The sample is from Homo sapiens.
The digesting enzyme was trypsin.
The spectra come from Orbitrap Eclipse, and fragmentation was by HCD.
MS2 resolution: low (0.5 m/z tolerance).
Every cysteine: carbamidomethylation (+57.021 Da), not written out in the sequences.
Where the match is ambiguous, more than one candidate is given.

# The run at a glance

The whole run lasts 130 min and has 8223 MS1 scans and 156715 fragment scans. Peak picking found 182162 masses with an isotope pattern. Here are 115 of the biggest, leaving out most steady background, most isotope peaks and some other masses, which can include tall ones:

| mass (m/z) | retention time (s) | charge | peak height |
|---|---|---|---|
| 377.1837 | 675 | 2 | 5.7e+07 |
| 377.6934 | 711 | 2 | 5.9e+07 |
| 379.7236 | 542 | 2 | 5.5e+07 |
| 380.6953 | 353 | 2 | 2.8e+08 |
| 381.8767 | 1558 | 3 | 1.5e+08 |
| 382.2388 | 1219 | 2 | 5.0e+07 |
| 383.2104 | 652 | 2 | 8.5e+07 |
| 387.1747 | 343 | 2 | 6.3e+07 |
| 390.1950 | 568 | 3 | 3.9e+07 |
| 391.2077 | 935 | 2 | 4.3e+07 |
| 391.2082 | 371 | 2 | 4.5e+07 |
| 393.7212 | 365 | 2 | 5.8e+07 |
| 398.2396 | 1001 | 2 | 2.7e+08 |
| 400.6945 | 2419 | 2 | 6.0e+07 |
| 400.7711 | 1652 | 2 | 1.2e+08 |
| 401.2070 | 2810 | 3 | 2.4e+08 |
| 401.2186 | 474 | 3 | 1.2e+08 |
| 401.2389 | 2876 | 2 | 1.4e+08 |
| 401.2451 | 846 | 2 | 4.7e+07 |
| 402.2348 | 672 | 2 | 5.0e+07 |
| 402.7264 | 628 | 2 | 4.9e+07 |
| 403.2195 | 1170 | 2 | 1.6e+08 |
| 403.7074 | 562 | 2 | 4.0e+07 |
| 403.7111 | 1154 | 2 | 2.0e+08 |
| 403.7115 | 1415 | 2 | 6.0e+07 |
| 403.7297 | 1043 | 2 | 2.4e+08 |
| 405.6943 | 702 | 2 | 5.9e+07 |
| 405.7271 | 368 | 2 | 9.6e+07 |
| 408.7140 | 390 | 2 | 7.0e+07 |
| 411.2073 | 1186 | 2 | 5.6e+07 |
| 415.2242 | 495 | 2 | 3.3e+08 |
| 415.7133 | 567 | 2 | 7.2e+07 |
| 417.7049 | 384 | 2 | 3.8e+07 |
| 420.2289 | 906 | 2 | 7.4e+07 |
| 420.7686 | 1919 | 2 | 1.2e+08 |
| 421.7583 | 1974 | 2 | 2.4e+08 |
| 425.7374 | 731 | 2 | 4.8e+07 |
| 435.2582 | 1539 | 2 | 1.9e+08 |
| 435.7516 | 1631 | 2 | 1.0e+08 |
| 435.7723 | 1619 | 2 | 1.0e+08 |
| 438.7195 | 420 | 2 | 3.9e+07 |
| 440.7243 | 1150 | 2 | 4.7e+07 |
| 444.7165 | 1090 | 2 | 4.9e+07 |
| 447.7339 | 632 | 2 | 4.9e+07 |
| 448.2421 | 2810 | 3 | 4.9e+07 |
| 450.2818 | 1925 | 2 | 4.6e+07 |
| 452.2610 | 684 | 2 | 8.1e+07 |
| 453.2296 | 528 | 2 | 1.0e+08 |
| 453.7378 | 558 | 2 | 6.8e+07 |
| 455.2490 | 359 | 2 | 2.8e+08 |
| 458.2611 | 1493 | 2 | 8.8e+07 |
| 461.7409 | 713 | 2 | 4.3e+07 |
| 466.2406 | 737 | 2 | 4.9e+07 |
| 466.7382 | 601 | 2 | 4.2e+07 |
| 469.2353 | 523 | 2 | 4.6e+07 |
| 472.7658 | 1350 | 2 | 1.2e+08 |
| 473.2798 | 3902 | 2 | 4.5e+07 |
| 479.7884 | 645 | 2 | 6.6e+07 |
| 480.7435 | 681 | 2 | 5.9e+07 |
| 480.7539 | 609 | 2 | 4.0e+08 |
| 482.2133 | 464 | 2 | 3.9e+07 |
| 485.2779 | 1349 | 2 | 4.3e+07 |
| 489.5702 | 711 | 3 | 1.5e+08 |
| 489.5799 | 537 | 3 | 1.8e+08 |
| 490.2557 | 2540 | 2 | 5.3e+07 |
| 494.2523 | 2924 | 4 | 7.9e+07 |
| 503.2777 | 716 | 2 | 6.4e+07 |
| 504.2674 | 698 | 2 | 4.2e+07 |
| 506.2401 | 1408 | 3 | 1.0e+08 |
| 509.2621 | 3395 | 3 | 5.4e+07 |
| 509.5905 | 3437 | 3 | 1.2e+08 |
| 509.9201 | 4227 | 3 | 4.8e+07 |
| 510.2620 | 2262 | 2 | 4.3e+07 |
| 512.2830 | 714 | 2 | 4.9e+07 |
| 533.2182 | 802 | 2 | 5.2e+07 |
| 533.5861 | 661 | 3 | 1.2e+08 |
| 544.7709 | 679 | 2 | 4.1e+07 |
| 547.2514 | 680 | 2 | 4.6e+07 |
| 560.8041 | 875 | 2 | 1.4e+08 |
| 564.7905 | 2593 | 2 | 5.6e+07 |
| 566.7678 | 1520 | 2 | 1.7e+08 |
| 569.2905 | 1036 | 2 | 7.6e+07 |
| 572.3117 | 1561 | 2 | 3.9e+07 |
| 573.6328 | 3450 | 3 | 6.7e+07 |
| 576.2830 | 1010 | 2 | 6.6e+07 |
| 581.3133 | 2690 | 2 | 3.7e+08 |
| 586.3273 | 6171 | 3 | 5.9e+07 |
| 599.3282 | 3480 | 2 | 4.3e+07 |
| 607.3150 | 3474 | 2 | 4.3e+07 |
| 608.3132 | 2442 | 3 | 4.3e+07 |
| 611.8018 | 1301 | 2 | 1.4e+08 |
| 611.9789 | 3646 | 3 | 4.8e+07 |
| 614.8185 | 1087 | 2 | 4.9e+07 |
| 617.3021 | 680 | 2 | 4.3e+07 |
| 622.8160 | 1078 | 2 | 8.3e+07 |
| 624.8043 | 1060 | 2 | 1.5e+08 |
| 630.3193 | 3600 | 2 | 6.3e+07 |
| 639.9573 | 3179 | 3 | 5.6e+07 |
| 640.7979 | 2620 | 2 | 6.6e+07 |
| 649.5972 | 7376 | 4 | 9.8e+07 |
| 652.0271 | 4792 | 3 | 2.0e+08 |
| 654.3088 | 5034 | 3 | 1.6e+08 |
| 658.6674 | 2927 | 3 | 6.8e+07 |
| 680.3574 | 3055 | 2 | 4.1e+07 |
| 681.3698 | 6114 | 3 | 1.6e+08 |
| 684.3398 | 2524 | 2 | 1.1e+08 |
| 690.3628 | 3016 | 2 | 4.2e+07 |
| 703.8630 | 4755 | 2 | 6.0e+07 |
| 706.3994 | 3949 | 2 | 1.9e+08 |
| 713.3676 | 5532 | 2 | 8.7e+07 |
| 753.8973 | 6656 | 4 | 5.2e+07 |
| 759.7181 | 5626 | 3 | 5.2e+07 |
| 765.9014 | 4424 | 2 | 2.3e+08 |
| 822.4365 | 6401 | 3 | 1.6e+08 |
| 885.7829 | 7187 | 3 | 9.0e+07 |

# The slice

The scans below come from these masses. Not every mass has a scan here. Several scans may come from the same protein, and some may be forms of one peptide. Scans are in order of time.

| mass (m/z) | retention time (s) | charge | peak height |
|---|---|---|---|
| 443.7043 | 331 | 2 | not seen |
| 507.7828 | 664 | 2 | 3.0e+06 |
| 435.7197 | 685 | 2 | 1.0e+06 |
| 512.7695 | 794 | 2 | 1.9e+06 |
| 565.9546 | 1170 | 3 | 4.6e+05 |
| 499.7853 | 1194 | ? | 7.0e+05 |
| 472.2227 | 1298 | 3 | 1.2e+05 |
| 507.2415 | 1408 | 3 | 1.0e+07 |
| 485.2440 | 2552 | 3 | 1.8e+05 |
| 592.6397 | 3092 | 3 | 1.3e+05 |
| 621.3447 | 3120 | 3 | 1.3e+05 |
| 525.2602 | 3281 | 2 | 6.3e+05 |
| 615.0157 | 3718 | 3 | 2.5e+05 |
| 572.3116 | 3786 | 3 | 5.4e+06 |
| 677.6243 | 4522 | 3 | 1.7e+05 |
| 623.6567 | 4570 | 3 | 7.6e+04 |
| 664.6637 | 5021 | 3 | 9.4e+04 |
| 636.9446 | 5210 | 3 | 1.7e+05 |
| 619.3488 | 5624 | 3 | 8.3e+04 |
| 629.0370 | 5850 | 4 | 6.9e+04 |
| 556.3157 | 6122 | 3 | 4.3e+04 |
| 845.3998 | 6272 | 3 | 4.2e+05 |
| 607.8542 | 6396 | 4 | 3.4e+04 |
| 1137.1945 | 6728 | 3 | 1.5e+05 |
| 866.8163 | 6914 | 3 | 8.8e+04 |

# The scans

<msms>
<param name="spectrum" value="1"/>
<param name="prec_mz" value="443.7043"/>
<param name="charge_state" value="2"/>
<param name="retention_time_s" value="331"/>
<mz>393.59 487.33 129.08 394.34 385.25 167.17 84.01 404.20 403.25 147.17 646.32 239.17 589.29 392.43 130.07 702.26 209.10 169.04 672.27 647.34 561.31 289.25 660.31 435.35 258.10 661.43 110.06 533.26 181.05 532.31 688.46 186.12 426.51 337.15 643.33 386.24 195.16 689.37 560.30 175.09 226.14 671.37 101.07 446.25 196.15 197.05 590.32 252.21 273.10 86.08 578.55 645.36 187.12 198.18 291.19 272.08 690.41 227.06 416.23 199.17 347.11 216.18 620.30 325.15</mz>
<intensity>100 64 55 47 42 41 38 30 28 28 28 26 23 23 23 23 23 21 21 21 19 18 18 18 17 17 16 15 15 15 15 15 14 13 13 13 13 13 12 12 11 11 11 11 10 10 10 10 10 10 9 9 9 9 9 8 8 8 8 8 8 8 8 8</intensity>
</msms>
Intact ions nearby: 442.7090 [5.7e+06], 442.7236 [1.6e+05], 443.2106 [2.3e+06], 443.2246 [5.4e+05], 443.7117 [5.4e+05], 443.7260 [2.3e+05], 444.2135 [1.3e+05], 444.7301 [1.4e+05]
Potential peptides:
  EPAGENGGR: 90%
Protein: NADPH--cytochrome P450 reductase (POR, P16435)
Explained peaks:
  403.25 y4
  589.29 y6
  209.10 b2-H2O
  289.25 y3
  660.31 y7
  532.31 y5
  337.15 b4-H2O
  175.09 y1
  590.32 y6 13C

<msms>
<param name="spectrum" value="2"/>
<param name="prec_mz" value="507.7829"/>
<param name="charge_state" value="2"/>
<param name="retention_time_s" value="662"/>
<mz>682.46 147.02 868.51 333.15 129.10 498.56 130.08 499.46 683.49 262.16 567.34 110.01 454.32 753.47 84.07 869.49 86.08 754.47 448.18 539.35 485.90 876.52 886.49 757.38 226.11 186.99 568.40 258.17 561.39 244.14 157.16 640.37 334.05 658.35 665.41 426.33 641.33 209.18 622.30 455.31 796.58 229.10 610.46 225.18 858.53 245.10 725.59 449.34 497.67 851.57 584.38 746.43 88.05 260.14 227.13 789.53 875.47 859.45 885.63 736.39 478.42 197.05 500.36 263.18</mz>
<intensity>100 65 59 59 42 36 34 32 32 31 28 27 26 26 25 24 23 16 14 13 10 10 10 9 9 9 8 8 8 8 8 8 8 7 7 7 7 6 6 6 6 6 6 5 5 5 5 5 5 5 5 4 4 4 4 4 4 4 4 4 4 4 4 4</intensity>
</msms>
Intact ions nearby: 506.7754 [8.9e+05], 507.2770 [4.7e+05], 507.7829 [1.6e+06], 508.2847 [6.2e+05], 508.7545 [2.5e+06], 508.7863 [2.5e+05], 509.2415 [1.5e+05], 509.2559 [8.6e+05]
Potential peptides:
  RTPVIDADK: 99%
Protein: Cytoplasmic dynein 1 heavy chain 1 (DYNC1H1, Q14204)
Explained peaks:
  682.46 b6
  147.02 y1
  868.51 b8
  333.15 y3
  129.10 a1
  498.56 prec-H2O 2+
  683.49 b6 13C
  262.16 y2
  567.34 b5
  454.32 b4
  753.47 b7
  869.49 b8 13C
  86.08 Imm-L/I
  754.47 b7 13C
  448.18 y4
  539.35 a5
  757.38 y7
  568.40 b5 13C
  258.17 b2
  561.39 y5
  244.14 y2-H2O
  665.41 b6-NH3
  455.31 b4 13C
  858.53 y8
  449.34 y4 13C
  736.39 b7-NH3

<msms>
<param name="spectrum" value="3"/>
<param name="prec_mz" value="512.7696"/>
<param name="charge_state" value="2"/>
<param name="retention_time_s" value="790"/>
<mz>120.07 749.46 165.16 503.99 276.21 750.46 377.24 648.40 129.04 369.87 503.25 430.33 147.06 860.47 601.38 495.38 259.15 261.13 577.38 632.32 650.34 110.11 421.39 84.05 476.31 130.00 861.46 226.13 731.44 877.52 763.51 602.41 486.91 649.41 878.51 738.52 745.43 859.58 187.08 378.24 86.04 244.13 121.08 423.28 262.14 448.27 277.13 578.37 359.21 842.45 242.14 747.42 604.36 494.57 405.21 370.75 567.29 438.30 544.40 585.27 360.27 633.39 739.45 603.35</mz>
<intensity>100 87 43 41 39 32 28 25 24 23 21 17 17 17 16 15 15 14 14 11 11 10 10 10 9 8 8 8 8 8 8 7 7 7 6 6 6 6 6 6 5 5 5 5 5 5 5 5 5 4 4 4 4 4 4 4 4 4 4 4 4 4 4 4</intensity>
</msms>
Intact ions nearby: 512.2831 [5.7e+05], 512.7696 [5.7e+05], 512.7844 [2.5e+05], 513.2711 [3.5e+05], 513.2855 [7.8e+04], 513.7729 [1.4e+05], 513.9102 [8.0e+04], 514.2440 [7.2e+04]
Potential peptides:
  KFDKETEK: 60%
  FKESEKEK: 5%
  other: 35%
Protein: Rho GTPase-activating protein 10 (ARHGAP10, A1A4S6), if the peptide is right
Explained peaks (best match):
  120.07 Imm-F
  749.46 y6
  503.99 prec-H2O 2+
  276.21 y2 or b2
  750.46 y6 13C
  377.24 y3
  648.40 b5
  147.06 y1
  860.47 b7-H2O
  259.15 b2-NH3 or y2-NH3
  731.44 b6-H2O or y6-H2O
  649.41 b5 13C
  378.24 y3 13C
  359.21 y3-H2O

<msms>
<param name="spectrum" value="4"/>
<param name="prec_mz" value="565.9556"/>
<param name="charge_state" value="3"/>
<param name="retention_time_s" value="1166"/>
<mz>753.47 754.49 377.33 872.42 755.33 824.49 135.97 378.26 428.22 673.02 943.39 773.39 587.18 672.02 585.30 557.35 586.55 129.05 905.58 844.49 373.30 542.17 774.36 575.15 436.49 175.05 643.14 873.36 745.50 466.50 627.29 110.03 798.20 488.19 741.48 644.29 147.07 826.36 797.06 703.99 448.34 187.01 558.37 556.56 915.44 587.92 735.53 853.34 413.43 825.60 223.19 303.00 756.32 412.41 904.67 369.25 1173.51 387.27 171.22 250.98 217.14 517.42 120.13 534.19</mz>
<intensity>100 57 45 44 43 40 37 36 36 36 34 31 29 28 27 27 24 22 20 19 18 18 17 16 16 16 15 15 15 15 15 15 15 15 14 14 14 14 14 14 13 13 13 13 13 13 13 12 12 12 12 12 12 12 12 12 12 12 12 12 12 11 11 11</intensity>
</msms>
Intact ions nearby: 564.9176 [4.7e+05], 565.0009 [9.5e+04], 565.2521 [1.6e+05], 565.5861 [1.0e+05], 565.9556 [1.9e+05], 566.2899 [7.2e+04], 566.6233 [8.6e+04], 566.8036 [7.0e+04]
Potential peptides:
  ERECPTVAPAHSLTK: 99%
Protein: LIM and calponin homology domains-containing protein 1 (LIMCH1, Q9UPQ0)
Explained peaks:
  753.47 y7
  754.49 y7 13C
  377.33 y7 2+
  872.42 b7
  824.49 y8
  943.39 b8
  773.39 b6
  585.30 y5
  129.05 y1-H2O
  774.36 b6 13C
  575.15 b4
  873.36 b7 13C
  110.03 Imm-H
  147.07 y1
  448.34 y4
  556.56 b10 2+
  825.60 y8 13C
  387.27 b6 2+ or a3

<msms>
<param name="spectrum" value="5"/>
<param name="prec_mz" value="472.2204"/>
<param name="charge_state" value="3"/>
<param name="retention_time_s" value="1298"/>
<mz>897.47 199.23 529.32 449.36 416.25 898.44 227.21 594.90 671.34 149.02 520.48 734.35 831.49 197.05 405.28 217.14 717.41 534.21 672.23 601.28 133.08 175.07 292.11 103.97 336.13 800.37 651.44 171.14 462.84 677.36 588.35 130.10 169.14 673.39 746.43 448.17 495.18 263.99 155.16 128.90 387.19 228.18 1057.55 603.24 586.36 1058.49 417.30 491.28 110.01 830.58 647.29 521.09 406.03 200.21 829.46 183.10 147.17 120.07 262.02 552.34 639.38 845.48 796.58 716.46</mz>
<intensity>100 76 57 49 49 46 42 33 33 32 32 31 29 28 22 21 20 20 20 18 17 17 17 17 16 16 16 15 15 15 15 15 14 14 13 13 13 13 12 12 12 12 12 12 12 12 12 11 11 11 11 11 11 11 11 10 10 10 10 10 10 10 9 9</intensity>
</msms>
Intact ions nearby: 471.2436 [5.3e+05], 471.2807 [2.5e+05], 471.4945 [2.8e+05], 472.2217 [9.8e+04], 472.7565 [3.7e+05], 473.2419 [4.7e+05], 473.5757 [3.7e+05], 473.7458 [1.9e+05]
Potential peptides:
  ILMCPEHETER: 99%
Protein: E3 ubiquitin-protein ligase TRIM36 (TRIM36, Q9NQ86)
Explained peaks:
  897.47 y7
  199.23 a2
  529.32 y8 2+
  449.36 y7 2+
  898.44 y7 13C
  227.21 b2
  594.90 y9 2+
  671.34 y5
  405.28 y3
  534.21 y4
  175.07 y1
  103.97 Imm-M
  336.13 y5 2+
  800.37 y6
  651.44 y10 2+
  387.19 y3-H2O
  1057.55 y8
  110.01 Imm-H

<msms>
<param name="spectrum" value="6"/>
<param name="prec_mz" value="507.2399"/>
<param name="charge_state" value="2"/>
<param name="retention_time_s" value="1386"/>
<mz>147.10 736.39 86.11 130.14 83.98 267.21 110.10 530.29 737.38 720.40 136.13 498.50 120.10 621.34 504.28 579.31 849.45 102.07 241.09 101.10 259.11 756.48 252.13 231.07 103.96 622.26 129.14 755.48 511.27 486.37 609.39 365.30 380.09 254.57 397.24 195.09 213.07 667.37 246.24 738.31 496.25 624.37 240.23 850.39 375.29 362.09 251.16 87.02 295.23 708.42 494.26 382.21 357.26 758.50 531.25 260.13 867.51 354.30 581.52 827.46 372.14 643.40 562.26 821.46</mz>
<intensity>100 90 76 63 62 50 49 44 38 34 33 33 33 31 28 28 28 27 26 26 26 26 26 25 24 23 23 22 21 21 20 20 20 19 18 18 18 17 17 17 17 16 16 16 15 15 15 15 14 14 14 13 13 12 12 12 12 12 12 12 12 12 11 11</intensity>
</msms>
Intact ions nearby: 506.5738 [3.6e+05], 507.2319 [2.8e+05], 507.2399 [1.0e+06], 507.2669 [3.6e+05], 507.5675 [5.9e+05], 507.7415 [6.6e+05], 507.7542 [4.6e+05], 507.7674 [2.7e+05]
Potential peptides:
  EEMIHNLQ: 90%
Protein: 26S proteasome non-ATPase regulatory subunit 12 (PSMD12, O00232)
Explained peaks:
  147.10 y1
  736.39 b6-H2O
  86.11 Imm-L/I
  110.10 Imm-H
  737.38 b6-H2O 13C
  498.50 prec-H2O 2+
  849.45 b7-H2O
  102.07 a1
  241.09 b2-H2O
  259.11 b2
  231.07 a2
  103.96 Imm-M
  129.14 y1-H2O
  755.48 y6
  511.27 y4
  624.37 y5
  362.09 a3
  494.26 y4-NH3
  867.51 b7
  372.14 b3-H2O

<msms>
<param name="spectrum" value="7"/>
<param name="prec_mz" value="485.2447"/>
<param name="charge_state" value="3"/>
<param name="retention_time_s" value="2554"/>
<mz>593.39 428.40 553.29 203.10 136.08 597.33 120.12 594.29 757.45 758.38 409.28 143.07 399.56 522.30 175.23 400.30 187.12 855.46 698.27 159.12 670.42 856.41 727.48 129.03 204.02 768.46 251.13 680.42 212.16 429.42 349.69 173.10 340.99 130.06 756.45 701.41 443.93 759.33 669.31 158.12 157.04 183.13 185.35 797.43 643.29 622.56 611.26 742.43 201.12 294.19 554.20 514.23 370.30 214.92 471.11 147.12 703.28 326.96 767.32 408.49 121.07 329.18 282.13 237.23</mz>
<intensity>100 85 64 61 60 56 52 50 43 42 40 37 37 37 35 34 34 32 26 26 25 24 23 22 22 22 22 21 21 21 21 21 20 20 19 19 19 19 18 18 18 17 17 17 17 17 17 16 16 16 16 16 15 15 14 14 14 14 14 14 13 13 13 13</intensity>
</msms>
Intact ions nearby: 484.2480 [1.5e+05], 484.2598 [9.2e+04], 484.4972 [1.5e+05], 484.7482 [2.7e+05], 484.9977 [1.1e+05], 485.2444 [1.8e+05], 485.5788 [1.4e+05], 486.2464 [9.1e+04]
Potential peptides:
  RNEPNSYAISFR: 99%
Protein: 1-phosphatidylinositol 4,5-bisphosphate phosphodiesterase gamma-1 (PLCG1, P19174)
Explained peaks:
  593.39 y5
  136.08 Imm-Y
  120.12 Imm-F
  594.29 y5 13C
  409.28 y3
  522.30 y4
  175.23 y1
  400.30 b3
  698.27 b6
  349.69 b6 2+
  756.45 y6
  158.12 y1-NH3
  611.26 b5

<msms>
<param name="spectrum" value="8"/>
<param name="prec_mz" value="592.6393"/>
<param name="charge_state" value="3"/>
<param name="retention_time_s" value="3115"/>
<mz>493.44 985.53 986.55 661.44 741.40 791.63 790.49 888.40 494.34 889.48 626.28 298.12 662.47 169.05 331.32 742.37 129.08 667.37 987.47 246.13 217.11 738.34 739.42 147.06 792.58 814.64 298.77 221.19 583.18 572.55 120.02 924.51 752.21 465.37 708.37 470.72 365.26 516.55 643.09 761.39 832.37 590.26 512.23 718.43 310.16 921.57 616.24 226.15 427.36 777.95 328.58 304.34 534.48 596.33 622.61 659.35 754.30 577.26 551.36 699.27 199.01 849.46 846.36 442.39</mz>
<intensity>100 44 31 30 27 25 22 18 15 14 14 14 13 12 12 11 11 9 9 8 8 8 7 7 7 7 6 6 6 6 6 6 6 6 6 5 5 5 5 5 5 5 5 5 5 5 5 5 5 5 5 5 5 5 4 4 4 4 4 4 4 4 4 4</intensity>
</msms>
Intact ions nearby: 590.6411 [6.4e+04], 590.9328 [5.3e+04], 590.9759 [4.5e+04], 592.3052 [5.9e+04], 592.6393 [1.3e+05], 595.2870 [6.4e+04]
Potential peptides:
  HGPQNKQPFMVAFFK: 98%
Protein: Bone morphogenetic protein 7 (BMP7, P18075)
Explained peaks:
  493.44 y8 2+
  791.63 y13 2+
  790.49 b7
  129.08 y1-H2O
  147.06 y1
  120.02 Imm-F
  512.23 y4

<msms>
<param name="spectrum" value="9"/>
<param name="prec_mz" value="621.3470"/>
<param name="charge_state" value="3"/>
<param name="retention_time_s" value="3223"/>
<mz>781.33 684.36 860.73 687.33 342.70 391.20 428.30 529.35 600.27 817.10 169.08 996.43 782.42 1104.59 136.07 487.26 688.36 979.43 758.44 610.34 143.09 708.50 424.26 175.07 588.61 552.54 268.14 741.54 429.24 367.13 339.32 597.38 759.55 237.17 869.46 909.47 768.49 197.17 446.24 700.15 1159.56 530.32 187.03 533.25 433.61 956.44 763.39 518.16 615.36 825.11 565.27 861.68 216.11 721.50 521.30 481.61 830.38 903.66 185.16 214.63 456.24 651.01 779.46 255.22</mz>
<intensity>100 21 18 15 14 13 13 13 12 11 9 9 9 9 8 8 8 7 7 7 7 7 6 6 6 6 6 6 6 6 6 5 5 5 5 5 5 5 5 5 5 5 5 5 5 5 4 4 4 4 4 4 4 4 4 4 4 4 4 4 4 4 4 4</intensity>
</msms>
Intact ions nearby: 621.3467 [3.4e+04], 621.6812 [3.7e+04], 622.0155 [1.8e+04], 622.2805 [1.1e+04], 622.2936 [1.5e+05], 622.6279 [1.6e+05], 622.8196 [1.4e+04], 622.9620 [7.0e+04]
Potential peptides:
  AASPPRPLLSNASATPVGR: 99%
Protein: Anillin (ANLN, Q9NQW6)
Explained peaks:
  860.73 y17 2+
  687.33 y7
  428.30 y4
  529.35 y5
  600.27 y6
  817.10 y16 2+
  1104.59 b11
  487.26 b10-NH3 2+ or b10-H2O 2+
  688.36 y7 13C
  758.44 y8
  143.09 b2
  424.26 b5
  175.07 y1
  339.32 b7 2+
  768.49 y15 2+
  530.32 y5 13C
  903.66 b9
  214.63 y4 2+

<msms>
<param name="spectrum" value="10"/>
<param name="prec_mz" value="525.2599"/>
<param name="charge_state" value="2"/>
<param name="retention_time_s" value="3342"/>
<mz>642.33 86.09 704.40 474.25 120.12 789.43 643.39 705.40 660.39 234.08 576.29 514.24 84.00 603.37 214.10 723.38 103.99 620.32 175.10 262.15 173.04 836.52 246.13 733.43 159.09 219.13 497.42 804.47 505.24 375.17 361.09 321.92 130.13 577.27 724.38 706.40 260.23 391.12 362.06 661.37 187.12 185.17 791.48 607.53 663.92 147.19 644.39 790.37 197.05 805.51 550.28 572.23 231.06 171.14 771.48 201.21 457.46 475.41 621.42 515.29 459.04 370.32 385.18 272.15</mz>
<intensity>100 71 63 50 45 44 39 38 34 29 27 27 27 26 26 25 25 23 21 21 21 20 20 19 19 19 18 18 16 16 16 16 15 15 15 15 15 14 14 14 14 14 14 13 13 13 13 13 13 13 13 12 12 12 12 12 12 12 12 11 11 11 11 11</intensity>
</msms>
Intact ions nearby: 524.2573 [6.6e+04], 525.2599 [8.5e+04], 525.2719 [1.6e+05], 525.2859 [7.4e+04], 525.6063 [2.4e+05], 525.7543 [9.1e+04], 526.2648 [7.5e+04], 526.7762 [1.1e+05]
Potential peptides:
  EDTKESNVK: 75%
  SGSSQELDVK: 10%
  other: 15%
Protein: Ectonucleoside triphosphate diphosphohydrolase 1 (ENTPD1, P49961), if the peptide is right
Explained peaks (best match):
  704.40 y6
  474.25 b4
  705.40 y6 13C
  576.29 y5
  246.13 y2
  130.13 y1-NH3
  147.19 y1
  475.41 b4 13C

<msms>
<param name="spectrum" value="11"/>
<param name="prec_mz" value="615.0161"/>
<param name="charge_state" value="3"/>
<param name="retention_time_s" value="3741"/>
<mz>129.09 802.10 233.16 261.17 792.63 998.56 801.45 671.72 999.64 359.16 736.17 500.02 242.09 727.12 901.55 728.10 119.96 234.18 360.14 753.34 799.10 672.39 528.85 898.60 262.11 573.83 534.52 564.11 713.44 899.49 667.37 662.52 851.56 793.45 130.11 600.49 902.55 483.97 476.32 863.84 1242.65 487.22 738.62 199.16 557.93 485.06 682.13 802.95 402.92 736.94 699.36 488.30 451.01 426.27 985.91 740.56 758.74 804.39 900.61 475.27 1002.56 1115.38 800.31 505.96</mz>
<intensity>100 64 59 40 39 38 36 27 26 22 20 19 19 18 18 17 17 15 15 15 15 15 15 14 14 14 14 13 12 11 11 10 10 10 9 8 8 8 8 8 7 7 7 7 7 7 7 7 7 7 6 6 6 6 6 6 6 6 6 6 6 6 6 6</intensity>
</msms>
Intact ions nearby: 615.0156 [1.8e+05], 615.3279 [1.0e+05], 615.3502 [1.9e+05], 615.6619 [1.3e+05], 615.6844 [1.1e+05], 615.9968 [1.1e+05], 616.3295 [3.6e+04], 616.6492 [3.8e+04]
Potential peptides:
  KIPYVDTQGQLIKPDK: 99%
Protein: UDP-N-acetylhexosamine pyrophosphorylase (UAP1, Q16222)
Explained peaks:
  129.09 y1-H2O
  792.63 y14-H2O 2+
  801.45 y14 2+
  671.72 y12 2+
  359.16 y3
  242.09 b2
  753.34 y13 2+
  898.60 y8
  564.11 y10 2+
  713.44 y6
  662.52 y12-H2O 2+
  600.49 y5
  1242.65 y11
  487.22 y4
  699.36 b6-NH3
  1002.56 b9

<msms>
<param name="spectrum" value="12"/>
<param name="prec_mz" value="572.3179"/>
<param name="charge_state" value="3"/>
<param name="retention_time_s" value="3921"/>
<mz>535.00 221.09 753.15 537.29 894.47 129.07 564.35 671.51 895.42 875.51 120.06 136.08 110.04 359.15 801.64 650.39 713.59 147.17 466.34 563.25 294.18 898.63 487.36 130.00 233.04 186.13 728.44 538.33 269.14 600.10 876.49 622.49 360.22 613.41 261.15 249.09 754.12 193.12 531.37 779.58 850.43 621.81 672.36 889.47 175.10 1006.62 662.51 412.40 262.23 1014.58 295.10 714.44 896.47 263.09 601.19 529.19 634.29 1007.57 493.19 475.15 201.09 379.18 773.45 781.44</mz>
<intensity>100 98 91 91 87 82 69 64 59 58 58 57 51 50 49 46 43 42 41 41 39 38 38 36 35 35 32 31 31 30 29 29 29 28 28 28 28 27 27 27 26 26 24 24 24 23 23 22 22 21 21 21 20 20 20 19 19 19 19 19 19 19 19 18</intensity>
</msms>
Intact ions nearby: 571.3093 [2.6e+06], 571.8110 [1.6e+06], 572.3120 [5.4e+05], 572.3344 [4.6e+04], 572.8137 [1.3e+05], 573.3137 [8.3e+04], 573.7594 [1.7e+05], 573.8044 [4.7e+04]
Relative to scan 11, this peptide measures about 128.09 Da lighter. The peaks in common include scan 11's y3, y4, y6, y8, y10 2+, y12 2+, y13 2+ and y14 2+.
Potential peptides:
  IPYVDTQGQLIKPDK: 99%
Protein: UDP-N-acetylhexosamine pyrophosphorylase (UAP1, Q16222)
Explained peaks:
  535.00 y14 3+
  753.15 y13 2+
  564.35 y10 2+
  671.51 y12 2+
  136.08 Imm-Y
  359.15 y3
  801.64 y14 2+
  713.59 y6
  147.17 y1
  898.63 y8
  487.36 y4
  193.12 b2-H2O
  621.81 y11 2+
  662.51 y12-H2O 2+
  412.40 y7-H2O 2+
  262.23 y2
  714.44 y6 13C

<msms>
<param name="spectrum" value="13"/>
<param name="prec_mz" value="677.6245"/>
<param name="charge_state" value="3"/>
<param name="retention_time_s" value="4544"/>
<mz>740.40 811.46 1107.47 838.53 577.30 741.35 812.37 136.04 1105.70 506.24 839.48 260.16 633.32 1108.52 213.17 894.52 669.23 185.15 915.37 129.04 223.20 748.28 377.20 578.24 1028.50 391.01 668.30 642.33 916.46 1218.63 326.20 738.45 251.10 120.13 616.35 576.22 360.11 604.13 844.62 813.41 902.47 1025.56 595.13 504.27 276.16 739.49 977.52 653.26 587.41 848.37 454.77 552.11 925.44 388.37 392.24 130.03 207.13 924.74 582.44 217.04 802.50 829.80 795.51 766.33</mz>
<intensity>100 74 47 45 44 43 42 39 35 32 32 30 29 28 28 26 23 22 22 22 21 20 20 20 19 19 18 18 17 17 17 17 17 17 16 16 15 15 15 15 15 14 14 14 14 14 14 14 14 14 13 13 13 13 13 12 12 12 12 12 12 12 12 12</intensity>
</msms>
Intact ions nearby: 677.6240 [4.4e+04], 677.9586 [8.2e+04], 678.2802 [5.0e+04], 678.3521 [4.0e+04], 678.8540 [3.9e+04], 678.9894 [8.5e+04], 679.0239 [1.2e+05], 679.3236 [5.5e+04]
Potential peptides:
  MQMLEDEDDLAYAETEK: 99%
Protein: Cytoplasmic dynein 1 heavy chain 1 (DYNC1H1, Q14204)
Explained peaks:
  740.40 y6
  811.46 y7
  1107.47 b9
  577.30 y5
  741.35 y6 13C
  812.37 y7 13C
  136.04 Imm-Y
  506.24 y4
  260.16 b2
  633.32 b5
  1108.52 b9 13C
  748.28 b6
  377.20 y3
  578.24 y5 13C
  642.33 y11 2+
  504.27 b4
  276.16 y2

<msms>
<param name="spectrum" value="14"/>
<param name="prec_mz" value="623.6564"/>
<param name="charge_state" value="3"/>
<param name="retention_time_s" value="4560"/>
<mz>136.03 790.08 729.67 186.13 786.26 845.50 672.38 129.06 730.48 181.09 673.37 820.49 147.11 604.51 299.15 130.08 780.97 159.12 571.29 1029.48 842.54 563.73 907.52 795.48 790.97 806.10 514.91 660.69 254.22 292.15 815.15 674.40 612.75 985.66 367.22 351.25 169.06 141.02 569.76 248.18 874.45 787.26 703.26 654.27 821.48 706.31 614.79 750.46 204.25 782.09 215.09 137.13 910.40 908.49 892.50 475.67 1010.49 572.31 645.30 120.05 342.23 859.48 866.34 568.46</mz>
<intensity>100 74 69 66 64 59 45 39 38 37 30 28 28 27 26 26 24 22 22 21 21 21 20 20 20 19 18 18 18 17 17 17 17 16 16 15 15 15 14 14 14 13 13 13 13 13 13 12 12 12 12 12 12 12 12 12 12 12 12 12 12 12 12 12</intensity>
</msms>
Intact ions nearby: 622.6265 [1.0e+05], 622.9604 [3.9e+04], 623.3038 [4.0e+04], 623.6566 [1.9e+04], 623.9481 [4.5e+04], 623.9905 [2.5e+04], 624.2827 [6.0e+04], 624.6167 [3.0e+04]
Potential peptides:
  ANLLNN[+0.9840]EAHAITMQVTK: 55%
  ANLLNNEAHAITMQ[+0.9840]VTK: 15%
  ANLLN[+0.9840]NEAHAITMQVTK: 10%
  other: 20%
Protein: ATP-dependent DNA helicase Q1 (RECQL, P46063), if the peptide is right
Explained peaks (best match):
  729.67 y13 2+
  186.13 b2
  786.26 y14 2+
  672.38 y12 2+
  129.06 y1-H2O
  820.49 y7
  147.11 y1
  299.15 b3
  842.54 y15 2+
  514.91 y9 2+
  169.06 b2-NH3
  248.18 y2
  821.48 y7 13C
  614.79 y11 2+

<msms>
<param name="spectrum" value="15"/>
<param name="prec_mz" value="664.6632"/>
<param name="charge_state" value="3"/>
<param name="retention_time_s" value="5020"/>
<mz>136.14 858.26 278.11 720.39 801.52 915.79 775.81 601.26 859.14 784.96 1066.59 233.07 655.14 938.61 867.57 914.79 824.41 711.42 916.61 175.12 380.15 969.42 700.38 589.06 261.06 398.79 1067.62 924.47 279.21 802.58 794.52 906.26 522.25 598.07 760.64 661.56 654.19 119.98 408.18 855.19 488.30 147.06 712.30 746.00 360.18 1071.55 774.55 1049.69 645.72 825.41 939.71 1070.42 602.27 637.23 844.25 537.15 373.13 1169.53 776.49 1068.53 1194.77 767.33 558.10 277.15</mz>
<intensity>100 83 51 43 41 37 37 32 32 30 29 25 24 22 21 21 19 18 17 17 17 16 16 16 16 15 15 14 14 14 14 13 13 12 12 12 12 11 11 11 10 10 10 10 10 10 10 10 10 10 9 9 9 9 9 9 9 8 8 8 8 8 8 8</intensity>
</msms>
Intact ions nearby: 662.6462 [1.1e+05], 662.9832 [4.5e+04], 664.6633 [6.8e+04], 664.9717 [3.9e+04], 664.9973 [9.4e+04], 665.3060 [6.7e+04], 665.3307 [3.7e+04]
Potential peptides:
  YNFEMLQQHTVLQGQR: 99%
Protein: Mismatch repair endonuclease PMS2 (PMS2, P54278)
Explained peaks:
  136.14 Imm-Y
  858.26 y14 2+
  278.11 b2
  801.52 y7
  601.26 y5
  1066.59 y9
  938.61 y8
  175.12 y1
  700.38 y6
  261.06 b2-NH3
  1067.62 y9 13C
  802.58 y7 13C
  598.07 y10 2+
  119.98 Imm-F
  408.18 b3-NH3
  488.30 y4
  360.18 y3
  939.71 y8 13C
  602.27 y5 13C
  1194.77 y10
  277.15 b4 2+

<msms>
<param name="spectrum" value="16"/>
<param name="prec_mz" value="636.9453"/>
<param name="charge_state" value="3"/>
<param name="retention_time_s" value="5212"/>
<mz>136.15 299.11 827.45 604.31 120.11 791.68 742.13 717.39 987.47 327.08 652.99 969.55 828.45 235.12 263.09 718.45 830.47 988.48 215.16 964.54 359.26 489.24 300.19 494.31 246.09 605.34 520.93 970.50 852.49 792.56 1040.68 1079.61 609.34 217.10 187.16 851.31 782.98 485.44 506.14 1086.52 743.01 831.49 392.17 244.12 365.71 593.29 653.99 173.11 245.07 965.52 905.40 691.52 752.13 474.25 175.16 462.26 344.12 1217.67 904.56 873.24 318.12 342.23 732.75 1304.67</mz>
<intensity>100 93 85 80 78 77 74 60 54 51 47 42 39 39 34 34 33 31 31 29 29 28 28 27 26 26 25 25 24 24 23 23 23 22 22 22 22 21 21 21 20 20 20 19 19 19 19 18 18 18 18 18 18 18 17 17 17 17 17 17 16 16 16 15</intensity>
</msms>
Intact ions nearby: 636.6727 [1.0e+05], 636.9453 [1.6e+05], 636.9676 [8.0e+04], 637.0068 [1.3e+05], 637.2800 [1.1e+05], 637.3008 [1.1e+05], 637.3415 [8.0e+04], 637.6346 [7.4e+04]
Potential peptides:
  FDENVSMVCPHMTWR: 99%
Protein: Isoform 2 of Cysteine--tRNA ligase, cytoplasmic (CARS1, P49589-2)
Explained peaks:
  827.45 y6
  120.11 Imm-F
  987.47 y7
  652.99 y10 2+
  828.45 y6 13C
  235.12 a2
  263.09 b2
  988.48 y7 13C
  489.24 b4-NH3
  494.31 y7 2+
  609.34 y9 2+
  485.44 y7-H2O 2+
  506.14 b4
  1086.52 y8
  392.17 b3
  365.71 y5 2+
  593.29 y4
  175.16 y1
  462.26 y3
  344.12 y2-NH3
  1217.67 y9
  1304.67 y10

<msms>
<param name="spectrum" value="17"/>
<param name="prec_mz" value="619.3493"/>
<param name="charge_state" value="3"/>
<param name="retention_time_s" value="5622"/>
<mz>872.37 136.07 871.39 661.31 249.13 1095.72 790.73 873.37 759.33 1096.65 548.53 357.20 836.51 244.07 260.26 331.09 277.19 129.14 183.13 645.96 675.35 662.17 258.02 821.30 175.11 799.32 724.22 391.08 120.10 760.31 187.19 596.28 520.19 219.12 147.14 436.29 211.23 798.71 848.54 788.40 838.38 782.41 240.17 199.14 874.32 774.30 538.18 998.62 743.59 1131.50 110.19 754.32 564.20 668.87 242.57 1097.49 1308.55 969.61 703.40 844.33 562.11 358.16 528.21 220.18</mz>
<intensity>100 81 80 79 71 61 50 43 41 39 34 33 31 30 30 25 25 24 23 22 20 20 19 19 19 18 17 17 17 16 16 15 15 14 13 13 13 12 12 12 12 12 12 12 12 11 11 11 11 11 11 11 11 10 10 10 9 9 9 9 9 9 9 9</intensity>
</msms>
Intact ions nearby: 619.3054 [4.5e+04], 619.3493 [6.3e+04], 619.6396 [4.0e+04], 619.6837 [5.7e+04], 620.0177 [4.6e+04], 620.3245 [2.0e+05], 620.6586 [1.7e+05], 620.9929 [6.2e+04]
Potential peptides:
  YLNEIKPPIIHYDLK: 99%
Protein: Serine/threonine-protein kinase tousled-like 2 (TLK2, Q86UE8) (or a close relative)
Explained peaks:
  136.07 Imm-Y
  249.13 a2
  1095.72 y9
  790.73 y13 2+
  1096.65 y9 13C
  548.53 y9 2+
  260.26 y2
  277.19 b2
  129.14 y1-H2O
  675.35 y5
  799.32 b13 2+
  391.08 b3
  520.19 b4
  147.14 y1
  788.40 y6
  538.18 y4
  998.62 y8
  110.19 Imm-H
  668.87 y11 2+

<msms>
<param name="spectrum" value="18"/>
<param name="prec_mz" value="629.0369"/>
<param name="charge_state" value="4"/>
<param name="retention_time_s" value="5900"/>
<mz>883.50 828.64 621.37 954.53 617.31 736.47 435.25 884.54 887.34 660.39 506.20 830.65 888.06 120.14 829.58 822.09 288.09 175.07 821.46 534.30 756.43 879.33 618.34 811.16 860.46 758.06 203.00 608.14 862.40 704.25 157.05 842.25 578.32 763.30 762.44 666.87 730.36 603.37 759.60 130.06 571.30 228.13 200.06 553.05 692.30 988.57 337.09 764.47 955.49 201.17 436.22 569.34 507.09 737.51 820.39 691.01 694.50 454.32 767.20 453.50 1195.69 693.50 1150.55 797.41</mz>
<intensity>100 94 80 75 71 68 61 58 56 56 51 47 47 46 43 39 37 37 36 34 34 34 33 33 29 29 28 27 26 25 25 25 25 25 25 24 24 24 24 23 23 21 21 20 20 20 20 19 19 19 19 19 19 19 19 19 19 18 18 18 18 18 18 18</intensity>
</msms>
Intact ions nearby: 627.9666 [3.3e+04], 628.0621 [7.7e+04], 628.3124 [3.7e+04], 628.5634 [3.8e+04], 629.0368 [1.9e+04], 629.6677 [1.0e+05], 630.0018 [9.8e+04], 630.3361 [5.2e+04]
Potential peptides:
  HCGYVLQPSTMRDEAFDPFDK: 90%
Protein: 1-phosphatidylinositol 4,5-bisphosphate phosphodiesterase gamma-1 (PLCG1, P19174)
Explained peaks:
  828.64 y14 2+
  621.37 y5
  617.31 b5
  736.47 y12 2+
  506.20 y4
  120.14 Imm-F
  618.34 b5 13C
  730.36 b6
  603.37 y5-H2O
  130.06 y1-NH3
  337.09 b3-H2O
  507.09 y4 13C

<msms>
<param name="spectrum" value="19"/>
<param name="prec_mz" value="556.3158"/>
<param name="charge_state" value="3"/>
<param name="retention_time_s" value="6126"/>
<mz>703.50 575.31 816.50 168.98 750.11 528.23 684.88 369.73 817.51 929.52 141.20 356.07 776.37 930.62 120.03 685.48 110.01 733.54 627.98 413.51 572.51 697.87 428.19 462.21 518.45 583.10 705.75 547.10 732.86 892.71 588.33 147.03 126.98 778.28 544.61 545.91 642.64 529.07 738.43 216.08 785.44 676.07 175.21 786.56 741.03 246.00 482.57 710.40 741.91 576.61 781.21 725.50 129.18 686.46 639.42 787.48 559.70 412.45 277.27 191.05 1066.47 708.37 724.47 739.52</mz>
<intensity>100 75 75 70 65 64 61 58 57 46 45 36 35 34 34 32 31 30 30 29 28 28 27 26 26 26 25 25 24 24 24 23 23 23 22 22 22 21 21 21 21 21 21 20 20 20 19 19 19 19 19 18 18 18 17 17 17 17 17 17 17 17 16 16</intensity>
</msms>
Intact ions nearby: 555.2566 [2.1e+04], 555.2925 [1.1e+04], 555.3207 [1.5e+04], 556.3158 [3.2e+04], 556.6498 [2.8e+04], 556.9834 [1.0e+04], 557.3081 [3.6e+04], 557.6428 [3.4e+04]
Potential peptides:
  PAMITSHLIQLSLSR: 99%
Protein: Ribonuclease P protein subunit p38 (RPP38, P78345)
Explained peaks:
  703.50 b13 2+ or y6
  575.31 y5
  816.50 y7
  168.98 b2
  750.11 y13 2+
  684.88 y12 2+
  369.73 b7 2+
  929.52 y8
  141.20 a2
  930.62 y8 13C
  110.01 Imm-H
  627.98 y11 2+
  462.21 y4
  547.10 b10 2+
  785.44 y14 2+
  175.21 y1
  741.03 y13-H2O 2+
  1066.47 y9

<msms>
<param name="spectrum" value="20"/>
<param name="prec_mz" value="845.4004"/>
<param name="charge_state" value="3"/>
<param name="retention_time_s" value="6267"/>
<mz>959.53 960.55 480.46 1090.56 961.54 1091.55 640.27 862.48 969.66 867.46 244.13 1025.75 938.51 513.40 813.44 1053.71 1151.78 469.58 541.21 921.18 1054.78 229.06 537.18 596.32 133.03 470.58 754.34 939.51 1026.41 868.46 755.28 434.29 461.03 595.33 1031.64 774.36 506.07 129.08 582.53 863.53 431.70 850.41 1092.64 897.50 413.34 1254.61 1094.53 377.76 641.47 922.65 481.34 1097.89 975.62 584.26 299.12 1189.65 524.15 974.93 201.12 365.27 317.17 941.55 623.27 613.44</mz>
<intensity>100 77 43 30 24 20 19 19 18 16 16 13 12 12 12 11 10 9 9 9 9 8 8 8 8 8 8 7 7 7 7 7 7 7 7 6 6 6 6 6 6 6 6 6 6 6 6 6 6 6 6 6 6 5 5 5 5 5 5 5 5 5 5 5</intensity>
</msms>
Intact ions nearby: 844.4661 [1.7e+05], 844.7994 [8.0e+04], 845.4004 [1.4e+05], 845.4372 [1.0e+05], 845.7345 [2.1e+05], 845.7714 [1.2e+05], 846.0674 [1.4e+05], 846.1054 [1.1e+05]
Potential peptides:
  PNSNQVNLASCCVMPPDLTAFAK: 99%
Protein: Glutamate--cysteine ligase regulatory subunit (GCLM, P48507)
Explained peaks:
  959.53 y9
  960.55 y9 13C
  480.46 y9 2+
  1090.56 y10
  1091.55 y10 13C
  640.27 b6
  862.48 y8
  867.46 b8
  938.51 b9
  541.21 b5
  537.18 y5
  754.34 b7
  939.51 b9 13C
  868.46 b8 13C
  595.33 y11 2+
  129.08 y1-H2O
  863.53 y8 13C
  431.70 y8 2+
  850.41 b8-NH3
  413.34 b4
  584.26 b11-H2O 2+
  299.12 b3
  1189.65 y11
  524.15 b5-NH3
  201.12 y2-NH3
  365.27 y3
  941.55 y9-H2O
  623.27 b6-NH3

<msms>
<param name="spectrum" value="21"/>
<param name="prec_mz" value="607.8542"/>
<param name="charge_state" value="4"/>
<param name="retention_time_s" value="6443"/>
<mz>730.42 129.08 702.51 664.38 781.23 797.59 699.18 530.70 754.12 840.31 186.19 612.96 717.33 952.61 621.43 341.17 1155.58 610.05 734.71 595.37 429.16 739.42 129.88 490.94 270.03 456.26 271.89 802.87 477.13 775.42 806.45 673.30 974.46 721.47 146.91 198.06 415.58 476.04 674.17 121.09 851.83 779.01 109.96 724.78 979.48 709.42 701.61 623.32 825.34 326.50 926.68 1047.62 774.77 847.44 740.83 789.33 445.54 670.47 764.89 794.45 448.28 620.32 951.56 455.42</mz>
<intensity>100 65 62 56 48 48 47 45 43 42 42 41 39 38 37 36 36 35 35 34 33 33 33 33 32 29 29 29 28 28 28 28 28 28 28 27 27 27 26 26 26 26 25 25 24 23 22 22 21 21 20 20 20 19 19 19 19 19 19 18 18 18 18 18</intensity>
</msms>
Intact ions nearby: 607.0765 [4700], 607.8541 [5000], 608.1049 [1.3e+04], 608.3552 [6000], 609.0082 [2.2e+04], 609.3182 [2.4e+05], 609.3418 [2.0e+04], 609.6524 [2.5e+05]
Potential peptides:
  VRLLLGSTALWLSQLGSGTVAASK: 80%
  KLPSVEGLHAIVVSDRDGVPVIK: 10%
Protein: UDP-glucose:glycoprotein glucosyltransferase 2 (UGGT2, Q9NYU1), if the peptide is right
Explained peaks (best match):
  129.08 y1-H2O or b2 2+
  840.31 b8
  341.17 a3
  610.05 y13 2+
  595.37 b5
  739.42 b7
  456.26 b9 2+
  974.46 y20 2+
  721.47 b7-H2O
  146.91 y1

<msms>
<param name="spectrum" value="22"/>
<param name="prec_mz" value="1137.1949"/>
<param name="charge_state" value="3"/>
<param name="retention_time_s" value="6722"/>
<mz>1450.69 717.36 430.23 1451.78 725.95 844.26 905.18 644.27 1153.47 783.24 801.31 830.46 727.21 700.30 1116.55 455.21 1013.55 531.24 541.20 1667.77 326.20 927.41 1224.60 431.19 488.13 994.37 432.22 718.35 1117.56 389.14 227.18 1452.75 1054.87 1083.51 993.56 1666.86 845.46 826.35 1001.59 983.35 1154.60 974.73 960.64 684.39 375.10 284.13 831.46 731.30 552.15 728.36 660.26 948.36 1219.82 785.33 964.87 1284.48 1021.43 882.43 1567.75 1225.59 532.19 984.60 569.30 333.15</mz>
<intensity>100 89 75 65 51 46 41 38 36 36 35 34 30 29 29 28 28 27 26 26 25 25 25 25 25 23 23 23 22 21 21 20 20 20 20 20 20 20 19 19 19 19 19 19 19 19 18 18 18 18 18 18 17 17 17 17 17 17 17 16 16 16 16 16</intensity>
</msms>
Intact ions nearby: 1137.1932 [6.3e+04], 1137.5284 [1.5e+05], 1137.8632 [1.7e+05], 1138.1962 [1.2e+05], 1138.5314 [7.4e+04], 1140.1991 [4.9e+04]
Potential peptides:
  ICDVGVSLPLDENMTVTDPEACYIGTEPWK: 99%
Protein: Lymphokine-activated killer T-cell-originated protein kinase (PBK, Q96KB5)
Explained peaks:
  1450.69 y12
  717.36 y6
  430.23 y3
  1451.78 y12 13C
  725.95 y12 2+
  644.27 b6
  1153.47 y9
  783.24 y13 2+
  830.46 y7
  700.30 y6-NH3
  541.20 y4-H2O
  1224.60 y10
  431.19 y3 13C
  488.13 b4
  718.35 y6 13C
  389.14 b3
  993.56 y8
  1666.86 y14
  826.35 b8-H2O
  1154.60 y9 13C
  831.46 y7 13C
  731.30 b7
  660.26 y5
  1225.59 y10 13C
  333.15 y2

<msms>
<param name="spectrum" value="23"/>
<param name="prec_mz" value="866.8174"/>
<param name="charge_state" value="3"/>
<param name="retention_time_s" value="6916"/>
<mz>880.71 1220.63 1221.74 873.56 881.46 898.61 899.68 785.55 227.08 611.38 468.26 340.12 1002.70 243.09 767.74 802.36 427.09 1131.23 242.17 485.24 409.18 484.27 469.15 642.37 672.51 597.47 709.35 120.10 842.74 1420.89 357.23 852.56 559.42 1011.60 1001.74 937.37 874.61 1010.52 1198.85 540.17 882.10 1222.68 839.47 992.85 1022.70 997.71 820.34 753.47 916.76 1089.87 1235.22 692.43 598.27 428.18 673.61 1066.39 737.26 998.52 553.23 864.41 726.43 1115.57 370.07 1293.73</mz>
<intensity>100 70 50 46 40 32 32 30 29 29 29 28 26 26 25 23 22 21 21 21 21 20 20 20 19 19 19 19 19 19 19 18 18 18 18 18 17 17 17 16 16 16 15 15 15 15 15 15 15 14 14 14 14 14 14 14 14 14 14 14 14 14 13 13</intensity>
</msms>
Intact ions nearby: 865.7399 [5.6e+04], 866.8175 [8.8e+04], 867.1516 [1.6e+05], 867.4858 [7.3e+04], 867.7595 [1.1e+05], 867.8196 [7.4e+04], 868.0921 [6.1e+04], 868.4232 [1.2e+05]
Potential peptides:
  LQQNIEIPEISLPIHPMITNVAK: 99%
Protein: Cytoplasmic dynein 1 heavy chain 1 (DYNC1H1, Q14204)
Explained peaks:
  880.71 y16 2+
  1220.63 y11
  1221.74 y11 13C
  873.56 y8
  767.74 y14 2+
  242.17 b2
  484.27 b4
  597.47 b5
  709.35 b6-NH3
  1420.89 y13
  1001.74 y18 2+
  937.37 y17 2+
  874.61 y8 13C
  1010.52 y9
  839.47 b7
  726.43 b6
  1115.57 y20 2+
  370.07 b3

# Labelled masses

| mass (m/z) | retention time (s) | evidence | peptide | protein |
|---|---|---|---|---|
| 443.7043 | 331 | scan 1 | EPAGENGGR | POR |
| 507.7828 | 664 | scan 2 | RTPVIDADK | DYNC1H1 |
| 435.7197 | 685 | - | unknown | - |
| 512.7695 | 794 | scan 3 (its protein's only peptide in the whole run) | KFDKETEK (uncertain) | ARHGAP10, if the peptide is right (rests on one peptide) |
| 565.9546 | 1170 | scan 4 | ERECPTVAPAHSLTK | LIMCH1 |
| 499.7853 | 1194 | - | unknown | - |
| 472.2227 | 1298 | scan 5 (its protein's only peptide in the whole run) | ILMCPEHETER | TRIM36 (rests on one peptide) |
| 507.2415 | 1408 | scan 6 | EEMIHNLQ | PSMD12 |
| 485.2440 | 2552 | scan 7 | RNEPNSYAISFR | PLCG1 |
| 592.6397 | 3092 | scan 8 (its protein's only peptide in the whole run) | HGPQNKQPFMVAFFK | BMP7 (rests on one peptide) |
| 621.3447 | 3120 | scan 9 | AASPPRPLLSNASATPVGR | ANLN |
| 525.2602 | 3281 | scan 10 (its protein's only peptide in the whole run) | EDTKESNVK (uncertain) | ENTPD1, if the peptide is right (rests on one peptide) |
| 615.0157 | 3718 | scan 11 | KIPYVDTQGQLIKPDK | UAP1 |
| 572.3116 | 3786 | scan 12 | IPYVDTQGQLIKPDK | UAP1 |
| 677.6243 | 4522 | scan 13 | MQMLEDEDDLAYAETEK | DYNC1H1 |
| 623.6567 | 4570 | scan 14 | ANLLNN[+0.9840]EAHAITMQVTK (uncertain) | RECQL, if the peptide is right |
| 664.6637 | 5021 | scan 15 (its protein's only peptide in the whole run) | YNFEMLQQHTVLQGQR | PMS2 (rests on one peptide) |
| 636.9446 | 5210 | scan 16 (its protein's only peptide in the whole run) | FDENVSMVCPHMTWR | CARS1 (rests on one peptide) |
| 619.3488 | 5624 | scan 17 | YLNEIKPPIIHYDLK | TLK2 (or a close relative) |
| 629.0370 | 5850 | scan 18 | HCGYVLQPSTMRDEAFDPFDK | PLCG1 |
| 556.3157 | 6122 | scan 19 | PAMITSHLIQLSLSR | RPP38 |
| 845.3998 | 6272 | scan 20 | PNSNQVNLASCCVMPPDLTAFAK | GCLM |
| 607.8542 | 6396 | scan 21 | VRLLLGSTALWLSQLGSGTVAASK (uncertain) | UGGT2, if the peptide is right |
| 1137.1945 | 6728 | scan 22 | ICDVGVSLPLDENMTVTDPEACYIGTEPWK | PBK |
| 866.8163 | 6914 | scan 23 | LQQNIEIPEISLPIHPMITNVAK | DYNC1H1 |

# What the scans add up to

- Scans 2, 13 and 23: 3 peptides of Cytoplasmic dynein 1 heavy chain 1 (DYNC1H1, Q14204). These scans cover residues 121-129, 196-218 and 4346-4362 of its 4646 residues.
- Scans 7 and 18: 2 peptides of 1-phosphatidylinositol 4,5-bisphosphate phosphodiesterase gamma-1 (PLCG1, P19174). These scans cover residues 696-707 and 1059-1079 of its 1290 residues.
- Scans 11 and 12: 2 peptides of UDP-N-acetylhexosamine pyrophosphorylase (UAP1, Q16222). These scans cover residues 357-372 of its 522 residues.